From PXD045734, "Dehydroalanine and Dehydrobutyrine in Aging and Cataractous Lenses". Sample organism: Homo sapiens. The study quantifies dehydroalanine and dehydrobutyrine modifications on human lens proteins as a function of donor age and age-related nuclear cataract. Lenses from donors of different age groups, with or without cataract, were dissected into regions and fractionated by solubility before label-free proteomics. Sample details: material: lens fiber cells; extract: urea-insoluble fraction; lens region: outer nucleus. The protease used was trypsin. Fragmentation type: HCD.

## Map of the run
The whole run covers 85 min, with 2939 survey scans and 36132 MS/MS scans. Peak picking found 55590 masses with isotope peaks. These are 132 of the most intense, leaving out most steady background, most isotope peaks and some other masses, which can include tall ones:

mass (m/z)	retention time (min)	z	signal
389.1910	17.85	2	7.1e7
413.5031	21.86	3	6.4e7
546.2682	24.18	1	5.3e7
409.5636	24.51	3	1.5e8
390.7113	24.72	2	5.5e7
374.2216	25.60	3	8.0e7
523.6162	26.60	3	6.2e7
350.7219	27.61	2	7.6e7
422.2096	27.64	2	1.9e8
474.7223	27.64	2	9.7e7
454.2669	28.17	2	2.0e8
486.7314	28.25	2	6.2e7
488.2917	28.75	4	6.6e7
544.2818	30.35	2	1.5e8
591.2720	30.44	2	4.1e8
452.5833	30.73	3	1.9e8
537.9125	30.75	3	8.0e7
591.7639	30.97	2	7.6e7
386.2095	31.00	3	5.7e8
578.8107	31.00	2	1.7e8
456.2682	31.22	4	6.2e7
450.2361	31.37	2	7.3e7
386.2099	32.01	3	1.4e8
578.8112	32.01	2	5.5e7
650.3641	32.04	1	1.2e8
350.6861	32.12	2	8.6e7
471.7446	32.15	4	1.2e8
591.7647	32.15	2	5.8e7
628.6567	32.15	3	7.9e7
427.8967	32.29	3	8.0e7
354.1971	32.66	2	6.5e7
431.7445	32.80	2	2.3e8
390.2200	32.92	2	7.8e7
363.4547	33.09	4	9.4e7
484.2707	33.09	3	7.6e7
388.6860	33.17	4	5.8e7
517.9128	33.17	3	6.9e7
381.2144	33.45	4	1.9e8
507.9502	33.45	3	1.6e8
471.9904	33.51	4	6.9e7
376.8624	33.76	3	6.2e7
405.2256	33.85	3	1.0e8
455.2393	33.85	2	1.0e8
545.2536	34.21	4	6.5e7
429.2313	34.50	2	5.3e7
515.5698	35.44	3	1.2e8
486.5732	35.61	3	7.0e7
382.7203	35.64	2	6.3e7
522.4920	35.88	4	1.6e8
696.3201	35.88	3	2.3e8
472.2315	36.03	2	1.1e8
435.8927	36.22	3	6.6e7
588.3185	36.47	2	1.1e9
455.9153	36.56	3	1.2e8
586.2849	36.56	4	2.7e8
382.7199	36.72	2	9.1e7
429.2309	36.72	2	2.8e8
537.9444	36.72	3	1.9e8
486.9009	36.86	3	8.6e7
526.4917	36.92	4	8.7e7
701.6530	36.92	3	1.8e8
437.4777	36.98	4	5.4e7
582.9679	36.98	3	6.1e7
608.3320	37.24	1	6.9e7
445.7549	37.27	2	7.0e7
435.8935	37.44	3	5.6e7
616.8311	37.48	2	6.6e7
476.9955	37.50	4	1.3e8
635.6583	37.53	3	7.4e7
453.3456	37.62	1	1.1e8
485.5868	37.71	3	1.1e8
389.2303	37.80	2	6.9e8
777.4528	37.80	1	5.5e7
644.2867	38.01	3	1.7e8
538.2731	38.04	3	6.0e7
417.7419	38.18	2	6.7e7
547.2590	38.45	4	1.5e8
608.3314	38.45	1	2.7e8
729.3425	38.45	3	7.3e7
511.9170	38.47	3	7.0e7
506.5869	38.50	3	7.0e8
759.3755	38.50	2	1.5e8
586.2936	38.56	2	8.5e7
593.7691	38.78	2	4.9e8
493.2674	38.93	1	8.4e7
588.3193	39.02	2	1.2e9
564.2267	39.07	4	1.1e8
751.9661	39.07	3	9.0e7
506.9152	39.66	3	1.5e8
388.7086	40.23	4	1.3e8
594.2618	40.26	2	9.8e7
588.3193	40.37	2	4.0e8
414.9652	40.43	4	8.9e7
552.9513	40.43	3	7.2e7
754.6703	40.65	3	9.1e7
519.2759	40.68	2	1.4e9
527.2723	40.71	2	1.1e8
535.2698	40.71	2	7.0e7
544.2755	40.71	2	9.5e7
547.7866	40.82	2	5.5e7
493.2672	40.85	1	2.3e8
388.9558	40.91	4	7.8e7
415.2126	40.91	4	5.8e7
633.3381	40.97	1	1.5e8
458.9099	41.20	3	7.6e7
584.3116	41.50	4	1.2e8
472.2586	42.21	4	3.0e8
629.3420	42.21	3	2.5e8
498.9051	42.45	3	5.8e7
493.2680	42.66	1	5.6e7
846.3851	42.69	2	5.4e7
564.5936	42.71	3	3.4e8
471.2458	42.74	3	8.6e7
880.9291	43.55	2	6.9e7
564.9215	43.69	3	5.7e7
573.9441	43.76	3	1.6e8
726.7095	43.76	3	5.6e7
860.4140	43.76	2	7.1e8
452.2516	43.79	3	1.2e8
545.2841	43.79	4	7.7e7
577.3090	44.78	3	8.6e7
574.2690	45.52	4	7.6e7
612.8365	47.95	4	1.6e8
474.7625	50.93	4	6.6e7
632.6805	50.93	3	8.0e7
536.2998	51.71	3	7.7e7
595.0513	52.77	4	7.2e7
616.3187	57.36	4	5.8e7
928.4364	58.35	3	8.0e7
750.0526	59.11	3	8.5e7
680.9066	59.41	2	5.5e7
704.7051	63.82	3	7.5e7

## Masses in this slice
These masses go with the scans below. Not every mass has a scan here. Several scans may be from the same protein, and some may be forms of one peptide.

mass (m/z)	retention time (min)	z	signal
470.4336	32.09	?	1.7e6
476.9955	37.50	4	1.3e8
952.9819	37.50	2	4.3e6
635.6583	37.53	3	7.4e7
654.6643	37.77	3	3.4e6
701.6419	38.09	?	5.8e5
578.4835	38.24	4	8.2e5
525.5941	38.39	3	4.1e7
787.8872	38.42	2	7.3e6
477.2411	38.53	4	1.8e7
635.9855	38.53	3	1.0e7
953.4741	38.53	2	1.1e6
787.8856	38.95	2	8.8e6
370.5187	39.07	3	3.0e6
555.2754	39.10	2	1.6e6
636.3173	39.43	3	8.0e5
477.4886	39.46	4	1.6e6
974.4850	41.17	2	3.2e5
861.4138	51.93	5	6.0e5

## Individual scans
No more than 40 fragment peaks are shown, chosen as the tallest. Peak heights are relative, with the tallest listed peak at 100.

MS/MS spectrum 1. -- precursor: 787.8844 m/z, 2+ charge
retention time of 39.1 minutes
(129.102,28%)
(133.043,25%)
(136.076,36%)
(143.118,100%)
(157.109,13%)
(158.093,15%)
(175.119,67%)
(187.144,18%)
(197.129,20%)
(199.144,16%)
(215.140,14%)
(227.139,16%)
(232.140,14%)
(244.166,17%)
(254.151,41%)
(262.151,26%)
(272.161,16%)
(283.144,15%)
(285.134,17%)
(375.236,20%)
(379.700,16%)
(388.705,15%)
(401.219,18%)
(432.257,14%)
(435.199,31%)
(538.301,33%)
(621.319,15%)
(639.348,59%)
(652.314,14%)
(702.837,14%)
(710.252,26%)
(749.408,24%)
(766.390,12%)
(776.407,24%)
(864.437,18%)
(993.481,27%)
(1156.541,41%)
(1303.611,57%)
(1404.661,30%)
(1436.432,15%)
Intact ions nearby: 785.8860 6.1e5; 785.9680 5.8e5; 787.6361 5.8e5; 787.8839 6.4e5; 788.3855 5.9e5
Likeliest peptide: no reliable match

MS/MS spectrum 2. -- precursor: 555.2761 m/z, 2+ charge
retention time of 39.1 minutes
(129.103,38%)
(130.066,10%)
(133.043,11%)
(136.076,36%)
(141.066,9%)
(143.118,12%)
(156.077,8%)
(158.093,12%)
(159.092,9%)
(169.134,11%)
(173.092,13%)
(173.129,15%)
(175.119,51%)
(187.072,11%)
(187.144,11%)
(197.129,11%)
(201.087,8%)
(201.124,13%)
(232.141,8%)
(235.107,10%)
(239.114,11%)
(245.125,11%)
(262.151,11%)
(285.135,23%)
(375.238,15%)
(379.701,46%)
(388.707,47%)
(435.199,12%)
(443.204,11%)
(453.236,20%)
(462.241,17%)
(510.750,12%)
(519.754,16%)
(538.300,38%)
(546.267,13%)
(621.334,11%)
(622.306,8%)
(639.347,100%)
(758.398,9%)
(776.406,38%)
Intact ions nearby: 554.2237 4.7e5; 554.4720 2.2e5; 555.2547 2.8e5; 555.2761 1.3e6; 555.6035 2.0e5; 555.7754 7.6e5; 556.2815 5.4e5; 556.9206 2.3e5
Likeliest peptide: ADFHTYLSR
ID confidence: 99%
From: Gamma-crystallin S (CRYGS, P22914)
Annotated peaks: 136.076 is immonium Y | 158.093 is y1-NH3 | 173.129 is int(LS-CO) | 175.119 is y1 | 187.072 is b2 | 201.124 is int(LS) | 239.114 is int(HT) | 245.125 is y2-NH3 | 262.151 is y2 | 285.135 is int(FH) | 375.238 is y3 | 379.701 is y6-H2O²⁺ | 388.707 is y6²⁺ | 453.236 is y7-H2O²⁺ | 462.241 is y7²⁺ | 510.750 is y8-H2O²⁺ | 519.754 is y8²⁺ | 538.300 is y4 | 546.267 is prec-H2O²⁺ | 621.334 is y5-H2O | 639.347 is y5 | 758.398 is y6-H2O | 776.406 is y6

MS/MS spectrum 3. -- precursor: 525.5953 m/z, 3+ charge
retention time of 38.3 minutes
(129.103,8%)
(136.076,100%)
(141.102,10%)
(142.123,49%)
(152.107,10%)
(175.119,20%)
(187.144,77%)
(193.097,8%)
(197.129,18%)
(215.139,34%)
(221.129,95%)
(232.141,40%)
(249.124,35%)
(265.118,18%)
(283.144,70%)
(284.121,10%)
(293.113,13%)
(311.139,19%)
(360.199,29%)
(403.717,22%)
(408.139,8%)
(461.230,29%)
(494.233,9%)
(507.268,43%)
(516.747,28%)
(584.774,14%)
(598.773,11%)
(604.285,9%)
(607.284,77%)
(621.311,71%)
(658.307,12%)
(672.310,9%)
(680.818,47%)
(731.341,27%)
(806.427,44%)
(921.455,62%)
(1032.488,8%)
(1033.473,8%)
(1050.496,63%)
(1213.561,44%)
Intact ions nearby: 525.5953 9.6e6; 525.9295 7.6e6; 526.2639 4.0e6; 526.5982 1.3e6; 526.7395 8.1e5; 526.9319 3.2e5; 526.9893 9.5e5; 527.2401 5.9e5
Likeliest peptide: ITFYEDK(cam)NFQGR
ID confidence: 75%
Lower-ranked matches: other (prob. 25%)
From: Gamma-crystallin S (CRYGS, P22914), if the peptide is right
Annotated peaks: 136.076 is immonium Y | 175.119 is y1 | 187.144 is a2 | 197.129 is b2-H2O | 215.139 is b2 | 221.129 is int(TF-CO) | 232.141 is y2 | 249.124 is int(TF) | 265.118 is int(YE-CO) | 283.144 is int(FY-CO) | 293.113 is int(YE) | 311.139 is int(FY) | 360.199 is y3 | 403.717 is y6²⁺ | 408.139 is int(YED) | 461.230 is y7²⁺ | 507.268 is y4 | 516.747 is y8-H2O²⁺ | 598.773 is y9-NH3²⁺ | 604.285 is y5-NH3 | 607.284 is y9²⁺ | 621.311 is y5 | 680.818 is y10²⁺ | 731.341 is y11²⁺ | 806.427 is y6 | 921.455 is y7 | 1032.488 is y8-H2O | 1033.473 is y8-NH3 | 1050.496 is y8 | 1213.561 is y9

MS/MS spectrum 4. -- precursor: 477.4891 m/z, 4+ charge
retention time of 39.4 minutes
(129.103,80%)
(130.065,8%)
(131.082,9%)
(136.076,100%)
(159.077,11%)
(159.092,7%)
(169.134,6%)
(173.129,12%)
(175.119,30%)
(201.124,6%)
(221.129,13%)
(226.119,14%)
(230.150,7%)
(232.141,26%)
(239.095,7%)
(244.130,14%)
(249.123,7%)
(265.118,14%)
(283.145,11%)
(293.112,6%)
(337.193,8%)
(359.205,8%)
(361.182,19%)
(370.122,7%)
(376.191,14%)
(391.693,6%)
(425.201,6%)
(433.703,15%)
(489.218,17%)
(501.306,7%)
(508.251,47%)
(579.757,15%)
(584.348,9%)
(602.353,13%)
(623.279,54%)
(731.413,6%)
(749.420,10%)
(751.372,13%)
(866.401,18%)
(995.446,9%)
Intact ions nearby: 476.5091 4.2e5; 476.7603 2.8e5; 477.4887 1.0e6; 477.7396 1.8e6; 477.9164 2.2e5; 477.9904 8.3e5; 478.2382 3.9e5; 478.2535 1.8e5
Likeliest peptide: TGTKITFYEDKN(deam)FQ(deam)GR
ID confidence: 99%
From: Gamma-crystallin S (CRYGS, P22914)
Annotated peaks: 131.082 is a2 | 136.076 is immonium Y | 159.077 is b2 | 175.119 is y1 | 221.129 is int(TF-CO) | 230.150 is int(TK) | 232.141 is y2 | 244.130 is int(DK) | 249.123 is int(TF) | 265.118 is int(YE-CO) | 293.112 is int(YE) | 361.182 is y3 | 376.191 is y6²⁺ | 433.703 is y7²⁺ | 489.218 is y8-H2O²⁺ | 501.306 is b5 | 508.251 is y4 | 579.757 is y9²⁺ | 602.353 is b6 | 623.279 is y5 | 731.413 is b7-H2O | 749.420 is b7 | 751.372 is y6 | 866.401 is y7 | 995.446 is y8

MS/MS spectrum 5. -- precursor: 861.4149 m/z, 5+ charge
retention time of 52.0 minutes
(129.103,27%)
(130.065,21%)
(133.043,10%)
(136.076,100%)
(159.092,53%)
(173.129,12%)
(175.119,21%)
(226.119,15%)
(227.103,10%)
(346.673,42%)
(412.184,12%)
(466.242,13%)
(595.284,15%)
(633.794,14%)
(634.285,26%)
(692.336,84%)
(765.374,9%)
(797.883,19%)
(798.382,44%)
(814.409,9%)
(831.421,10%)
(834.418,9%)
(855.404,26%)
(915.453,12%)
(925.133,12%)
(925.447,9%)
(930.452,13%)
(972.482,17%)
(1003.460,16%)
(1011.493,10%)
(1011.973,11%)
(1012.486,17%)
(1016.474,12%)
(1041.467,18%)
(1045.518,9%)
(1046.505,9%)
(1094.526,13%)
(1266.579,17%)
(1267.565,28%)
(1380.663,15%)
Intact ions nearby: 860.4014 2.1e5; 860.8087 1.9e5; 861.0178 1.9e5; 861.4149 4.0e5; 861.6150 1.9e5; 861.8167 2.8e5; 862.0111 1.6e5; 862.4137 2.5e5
Likeliest peptide: C(cam)NSIKVEGGTWAVYERPNFAGYM(ox)YILPQGEYPEYQR via the M+1 peak
ID confidence: 65%
Lower-ranked matches: C(cam)NSIKVEGGTWAVYERP(ox)NFAGYMYILPQGEYPEYQR via the M+1 peak (prob. 5%); C(cam)NSIKVEGGTWAVYERPN(deam)FAGYM(ox)YILPQGEYPEYQR (prob. 5%); C(cam)NSIKVEGGTW(ox)AVYERPNFAGYMYILPQGEYPEYQR via the M+1 peak (prob. 5%); other (prob. 20%)
From: Gamma-crystallin S (CRYGS, P22914)
Annotated peaks for the first candidate: 133.043 is a1 | 136.076 is immonium Y | 159.092 is immonium W | 175.119 is y1 | 226.119 is int(PQ) | 227.103 is int(PE) | 346.673 is y5²⁺ | 412.184 is int(PQGE) | 466.242 is y3 | 595.284 is y4 | 633.794 is y10²⁺ | 692.336 is y5 | 855.404 is y6 | 1003.460 is y16-NH3²⁺ | 1011.973 is y16²⁺ | 1041.467 is y8 | 1046.505 is b10 | 1266.579 is y10

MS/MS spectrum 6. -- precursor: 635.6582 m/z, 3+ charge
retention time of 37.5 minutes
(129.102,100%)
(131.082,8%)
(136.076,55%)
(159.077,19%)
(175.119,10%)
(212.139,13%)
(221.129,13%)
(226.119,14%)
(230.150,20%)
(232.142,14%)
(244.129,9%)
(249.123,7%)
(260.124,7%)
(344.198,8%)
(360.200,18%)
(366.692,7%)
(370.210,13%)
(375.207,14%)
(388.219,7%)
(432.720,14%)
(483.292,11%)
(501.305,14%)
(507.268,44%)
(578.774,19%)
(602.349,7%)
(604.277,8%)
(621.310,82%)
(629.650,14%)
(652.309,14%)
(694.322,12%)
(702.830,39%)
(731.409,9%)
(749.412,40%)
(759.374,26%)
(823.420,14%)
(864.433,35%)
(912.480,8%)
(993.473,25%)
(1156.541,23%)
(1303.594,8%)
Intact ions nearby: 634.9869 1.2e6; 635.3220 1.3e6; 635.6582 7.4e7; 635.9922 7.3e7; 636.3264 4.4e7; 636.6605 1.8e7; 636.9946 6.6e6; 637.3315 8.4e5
Against scan 4, this peptide measures about 1.97 Da lighter. Shared peaks include that scan's b2, b5, b6, b7, y1 and y2. Shifted by that mass, divided by the ion's charge: scan 4's y5 to 621.310, y7 to 864.433, y7²⁺ to 432.720, y8 to 993.473.
Likeliest peptide: TGTKITFYEDKNFQGR
ID confidence: 99%
From: Gamma-crystallin S (CRYGS, P22914)
Annotated peaks: 131.082 is a2 | 136.076 is immonium Y | 159.077 is b2 | 175.119 is y1 | 212.139 is int(TK-H2O) | 221.129 is int(TF-CO) | 230.150 is int(TK) | 232.142 is y2 | 244.129 is int(DK) | 249.123 is int(TF) | 260.124 is b3 | 360.200 is y3 | 366.692 is y6-NH3²⁺ | 370.210 is b4-H2O | 388.219 is b4 | 432.720 is y7²⁺ | 483.292 is b5-H2O | 501.305 is b5 | 507.268 is y4 | 578.774 is b10²⁺ | 602.349 is b6 | 604.277 is y5-NH3 | 621.310 is y5 | 629.650 is prec-H2O³⁺ | 652.309 is y10²⁺ | 694.322 is y11-NH3²⁺ | 702.830 is y11²⁺ | 731.409 is b7-H2O | 749.412 is b7 | 759.374 is y12²⁺ | 823.420 is y13²⁺ | 864.433 is y7 | 912.480 is b8 | 993.473 is y8 | 1156.541 is b10 | 1303.594 is y10

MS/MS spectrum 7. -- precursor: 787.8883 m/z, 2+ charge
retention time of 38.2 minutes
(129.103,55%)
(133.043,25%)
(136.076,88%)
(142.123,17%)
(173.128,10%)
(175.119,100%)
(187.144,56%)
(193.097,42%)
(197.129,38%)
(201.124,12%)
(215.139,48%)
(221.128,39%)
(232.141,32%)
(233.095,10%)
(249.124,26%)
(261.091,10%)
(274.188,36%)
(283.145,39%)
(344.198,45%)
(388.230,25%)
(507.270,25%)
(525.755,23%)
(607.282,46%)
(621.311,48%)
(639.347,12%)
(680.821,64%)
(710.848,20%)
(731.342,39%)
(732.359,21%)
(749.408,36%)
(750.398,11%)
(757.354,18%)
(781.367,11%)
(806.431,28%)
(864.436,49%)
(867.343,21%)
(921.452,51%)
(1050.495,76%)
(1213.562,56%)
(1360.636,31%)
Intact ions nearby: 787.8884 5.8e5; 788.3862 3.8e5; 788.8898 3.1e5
Likeliest peptide: ITFYEDK(cam)NFQGR
ID confidence: 30%
Lower-ranked matches: ITFYED(cam)KNFQGR (prob. 20%); ITFYE(cam)DKNFQGR (prob. 20%); other (prob. 30%)
From: Gamma-crystallin S (CRYGS, P22914), if the peptide is right
Annotated peaks for the first candidate: 136.076 is immonium Y | 175.119 is y1 | 187.144 is a2 | 197.129 is b2-H2O | 215.139 is b2 | 221.128 is int(TF-CO) | 232.141 is y2 | 249.124 is int(TF) | 344.198 is b3-H2O | 507.270 is y4 | 525.755 is y8²⁺ | 607.282 is y9²⁺ | 621.311 is y5 | 680.821 is y10²⁺ | 731.342 is y11²⁺ | 806.431 is y6 | 921.452 is y7 | 1050.495 is y8 | 1213.562 is y9 | 1360.636 is y10

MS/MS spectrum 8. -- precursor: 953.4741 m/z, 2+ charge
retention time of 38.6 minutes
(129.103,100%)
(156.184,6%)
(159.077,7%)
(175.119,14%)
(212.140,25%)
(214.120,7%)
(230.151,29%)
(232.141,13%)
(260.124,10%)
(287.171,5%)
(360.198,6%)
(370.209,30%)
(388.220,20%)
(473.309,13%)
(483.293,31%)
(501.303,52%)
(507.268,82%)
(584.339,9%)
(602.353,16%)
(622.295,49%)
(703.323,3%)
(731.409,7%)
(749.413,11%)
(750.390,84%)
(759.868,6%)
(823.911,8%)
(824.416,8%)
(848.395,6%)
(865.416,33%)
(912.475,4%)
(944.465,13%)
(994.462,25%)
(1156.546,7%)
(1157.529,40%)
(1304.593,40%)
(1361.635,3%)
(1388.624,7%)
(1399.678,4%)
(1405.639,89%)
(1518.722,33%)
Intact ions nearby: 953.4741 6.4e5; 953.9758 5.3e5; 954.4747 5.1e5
Relative to scan 4, this peptide measures about 0.99 Da lighter. Shared peaks include scan 4's b2, b5, b6, b7, y1 and y2. Moved by the same mass: scan 4's y3 to 360.198, y4 to 507.268, y5 to 622.295, y6 to 750.390, y7 to 865.416.
Likeliest peptide: TGTKITFYEDKN(deam)FQGR
ID confidence: 99%
From: Gamma-crystallin S (CRYGS, P22914)
Annotated peaks: 159.077 is b2 | 175.119 is y1 | 212.140 is int(TK-H2O) | 230.151 is int(TK) | 232.141 is y2 | 260.124 is b3 | 287.171 is int(GTK) | 360.198 is y3 | 370.209 is b4-H2O | 388.220 is b4 | 473.309 is a5 | 483.293 is b5-H2O | 501.303 is b5 | 507.268 is y4 | 584.339 is b6-H2O | 602.353 is b6 | 622.295 is y5 | 703.323 is y11²⁺ | 731.409 is b7-H2O | 749.413 is b7 | 750.390 is y6 | 759.868 is y12²⁺ | 823.911 is y13²⁺ | 824.416 is y13²⁺+i | 848.395 is y7-NH3 | 865.416 is y7 | 912.475 is b8 | 944.465 is prec-H2O²⁺ | 994.462 is y8 | 1156.546 is b10 | 1157.529 is y9 | 1304.593 is y10 | 1388.624 is y11-NH3 | 1399.678 is b12 | 1405.639 is y11 | 1518.722 is y12

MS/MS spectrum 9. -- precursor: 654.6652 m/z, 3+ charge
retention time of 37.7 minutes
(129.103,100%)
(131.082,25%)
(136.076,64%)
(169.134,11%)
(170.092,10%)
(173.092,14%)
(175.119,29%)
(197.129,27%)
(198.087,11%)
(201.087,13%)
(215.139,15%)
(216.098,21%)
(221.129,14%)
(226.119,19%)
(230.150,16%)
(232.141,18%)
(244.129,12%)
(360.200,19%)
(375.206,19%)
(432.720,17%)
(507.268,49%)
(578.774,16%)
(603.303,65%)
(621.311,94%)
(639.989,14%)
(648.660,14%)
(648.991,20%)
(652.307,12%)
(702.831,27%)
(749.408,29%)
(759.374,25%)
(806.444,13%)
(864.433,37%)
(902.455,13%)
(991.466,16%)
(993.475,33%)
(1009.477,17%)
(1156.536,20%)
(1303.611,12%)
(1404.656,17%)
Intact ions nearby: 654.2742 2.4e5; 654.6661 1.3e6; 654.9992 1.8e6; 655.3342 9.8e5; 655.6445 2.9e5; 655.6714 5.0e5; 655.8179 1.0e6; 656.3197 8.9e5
Relative to scan 6, this peptide measures about 57.02 Da heavier. The peaks in common include that scan's y5, y7, y7²⁺, y8, y10, y10²⁺, y11²⁺ and y12²⁺. Moved by the same mass: scan 6's b2 to 216.098, b7 to 806.444.
Likeliest peptide: (cam)-TGTKITFYEDKNFQGR
ID confidence: 90%
From: Gamma-crystallin S (CRYGS, P22914)
Annotated peaks: 131.082 is a1 | 136.076 is immonium Y | 175.119 is y1 | 197.129 is int(IT-H2O) | 198.087 is b2-H2O | 215.139 is int(IT) | 216.098 is b2 | 230.150 is int(TK) | 232.141 is y2 | 244.129 is int(DK) | 360.200 is y3 | 375.206 is y6²⁺ | 432.720 is y7²⁺ | 507.268 is y4 | 578.774 is y9²⁺ | 621.311 is y5 | 648.660 is prec-H2O³⁺ | 648.991 is prec-NH3³⁺ | 652.307 is y10²⁺ | 702.831 is y11²⁺ | 749.408 is y6 | 759.374 is y12²⁺ | 806.444 is b7 | 864.433 is y7 | 902.455 is y15²⁺ | 993.475 is y8 | 1156.536 is y9 | 1303.611 is y10 | 1404.656 is y11

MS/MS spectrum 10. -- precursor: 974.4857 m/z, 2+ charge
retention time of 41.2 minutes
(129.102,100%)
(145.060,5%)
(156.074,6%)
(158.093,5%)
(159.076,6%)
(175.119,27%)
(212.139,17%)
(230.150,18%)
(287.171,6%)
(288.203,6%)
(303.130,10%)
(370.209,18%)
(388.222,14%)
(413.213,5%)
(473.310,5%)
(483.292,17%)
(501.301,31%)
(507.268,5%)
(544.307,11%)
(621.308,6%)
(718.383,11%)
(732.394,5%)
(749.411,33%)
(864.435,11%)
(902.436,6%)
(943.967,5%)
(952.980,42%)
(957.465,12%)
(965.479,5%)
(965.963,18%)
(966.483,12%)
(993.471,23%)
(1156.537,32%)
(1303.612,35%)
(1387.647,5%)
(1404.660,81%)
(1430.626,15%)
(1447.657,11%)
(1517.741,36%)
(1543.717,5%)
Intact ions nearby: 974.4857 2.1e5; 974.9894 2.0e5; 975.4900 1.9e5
Relative to scan 9, the neutral mass is about 14.02 Da lighter. The peaks in common include that scan's y4, y5, y6, y7, y8, y9, y10 and y11.
Likeliest peptide: (carb)-TGTKITFYEDKNFQGR
ID confidence: 80%
Lower-ranked matches: TGTK(carb)ITFYEDKNFQGR (prob. 5%); other (prob. 15%)
From: Gamma-crystallin S (CRYGS, P22914)
Annotated peaks for the first candidate: 145.060 is b1 | 158.093 is y1-NH3 | 159.076 is int(GT) | 175.119 is y1 | 212.139 is int(TK-H2O) | 230.150 is int(TK) | 287.171 is int(GTK) | 303.130 is b3 | 413.213 is b4-H2O | 507.268 is y4 | 544.307 is b5 | 621.308 is y5 | 749.411 is y6 | 864.435 is y7 | 965.479 is prec-H2O²⁺ | 965.963 is prec-NH3²⁺ | 993.471 is y8 | 1156.537 is y9 | 1303.612 is y10 | 1387.647 is y11-NH3 | 1404.660 is y11 | 1517.741 is y12

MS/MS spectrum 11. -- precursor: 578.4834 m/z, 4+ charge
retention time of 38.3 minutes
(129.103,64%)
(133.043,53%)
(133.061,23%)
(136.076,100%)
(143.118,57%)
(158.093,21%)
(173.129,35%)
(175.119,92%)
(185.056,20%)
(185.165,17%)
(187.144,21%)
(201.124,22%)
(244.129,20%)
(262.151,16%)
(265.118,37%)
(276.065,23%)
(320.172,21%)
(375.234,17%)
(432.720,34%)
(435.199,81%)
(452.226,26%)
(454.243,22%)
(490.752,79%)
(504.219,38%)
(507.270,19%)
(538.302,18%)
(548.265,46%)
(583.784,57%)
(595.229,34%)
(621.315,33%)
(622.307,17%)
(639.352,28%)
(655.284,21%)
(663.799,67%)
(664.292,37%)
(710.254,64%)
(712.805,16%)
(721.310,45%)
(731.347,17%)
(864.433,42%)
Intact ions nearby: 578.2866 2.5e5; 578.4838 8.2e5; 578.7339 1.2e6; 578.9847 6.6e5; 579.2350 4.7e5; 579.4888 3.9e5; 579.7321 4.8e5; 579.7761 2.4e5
Compared with scan 2, this peptide measures about 1201.37 Da heavier. Shared peaks include that scan's y1, y2, y3, y4 and y5.
Likeliest peptide: RYDC(cam)DC(cam)DC(cam)ADFH(cam)TYLSR
ID confidence: 70%
Lower-ranked matches: other (prob. 30%)
From: Gamma-crystallin S (CRYGS, P22914), if the peptide is right
Annotated peaks: 133.043 is immonium C(cam) | 136.076 is immonium Y | 158.093 is y1-NH3 | 173.129 is int(LS-CO) | 175.119 is y1 | 201.124 is int(LS) | 262.151 is y2 | 265.118 is int(TY) | 276.065 is int(DC(cam)) | 320.172 is b2 | 375.234 is y3 | 435.199 is b3 | 490.752 is y7²⁺ | 538.302 is y4 | 548.265 is y8²⁺ | 583.784 is y9²⁺ | 595.229 is b4 | 639.352 is y5 | 655.284 is y10-NH3²⁺ | 663.799 is y10²⁺ | 710.254 is b5 | 712.805 is y11-NH3²⁺ | 721.310 is y11²⁺

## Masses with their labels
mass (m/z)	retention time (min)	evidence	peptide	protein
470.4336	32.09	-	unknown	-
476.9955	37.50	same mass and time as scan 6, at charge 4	TGTKITFYEDKNFQGR	CRYGS
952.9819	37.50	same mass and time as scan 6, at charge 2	TGTKITFYEDKNFQGR	CRYGS
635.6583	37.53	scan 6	TGTKITFYEDKNFQGR	CRYGS
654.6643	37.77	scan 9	(cam)-TGTKITFYEDKNFQGR	CRYGS
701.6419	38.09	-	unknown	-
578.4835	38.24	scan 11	RYDC(cam)DC(cam)DC(cam)ADFH(cam)TYLSR (uncertain)	CRYGS, if the peptide is right
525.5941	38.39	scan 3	ITFYEDK(cam)NFQGR (uncertain)	CRYGS, if the peptide is right
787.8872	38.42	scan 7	ITFYEDK(cam)NFQGR (only a guess)	CRYGS, if the peptide is right
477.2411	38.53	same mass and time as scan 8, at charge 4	TGTKITFYEDKN(deam)FQGR	CRYGS
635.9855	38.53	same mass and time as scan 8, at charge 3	TGTKITFYEDKN(deam)FQGR	CRYGS
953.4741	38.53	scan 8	TGTKITFYEDKN(deam)FQGR	CRYGS
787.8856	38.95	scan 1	unknown	-
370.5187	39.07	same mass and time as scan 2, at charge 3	ADFHTYLSR	CRYGS
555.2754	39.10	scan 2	ADFHTYLSR	CRYGS
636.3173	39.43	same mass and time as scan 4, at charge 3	TGTKITFYEDKN(deam)FQ(deam)GR	CRYGS
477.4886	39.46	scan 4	TGTKITFYEDKN(deam)FQ(deam)GR	CRYGS
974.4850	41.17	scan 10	(carb)-TGTKITFYEDKNFQGR (site uncertain)	CRYGS
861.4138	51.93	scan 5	C(cam)NSIKVEGGTWAVYERPNFAGYM(ox)YILPQGEYPEYQR via the M+1 peak (modification uncertain)	CRYGS

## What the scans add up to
- Scans 2, 4, 5, 6, 8, 9 and 10: 3 peptides of Gamma-crystallin S (CRYGS, P22914). These scans cover residues 4-19 and 28-72 of its 178 residues. Scans 3, 7 and 11 may belong here too.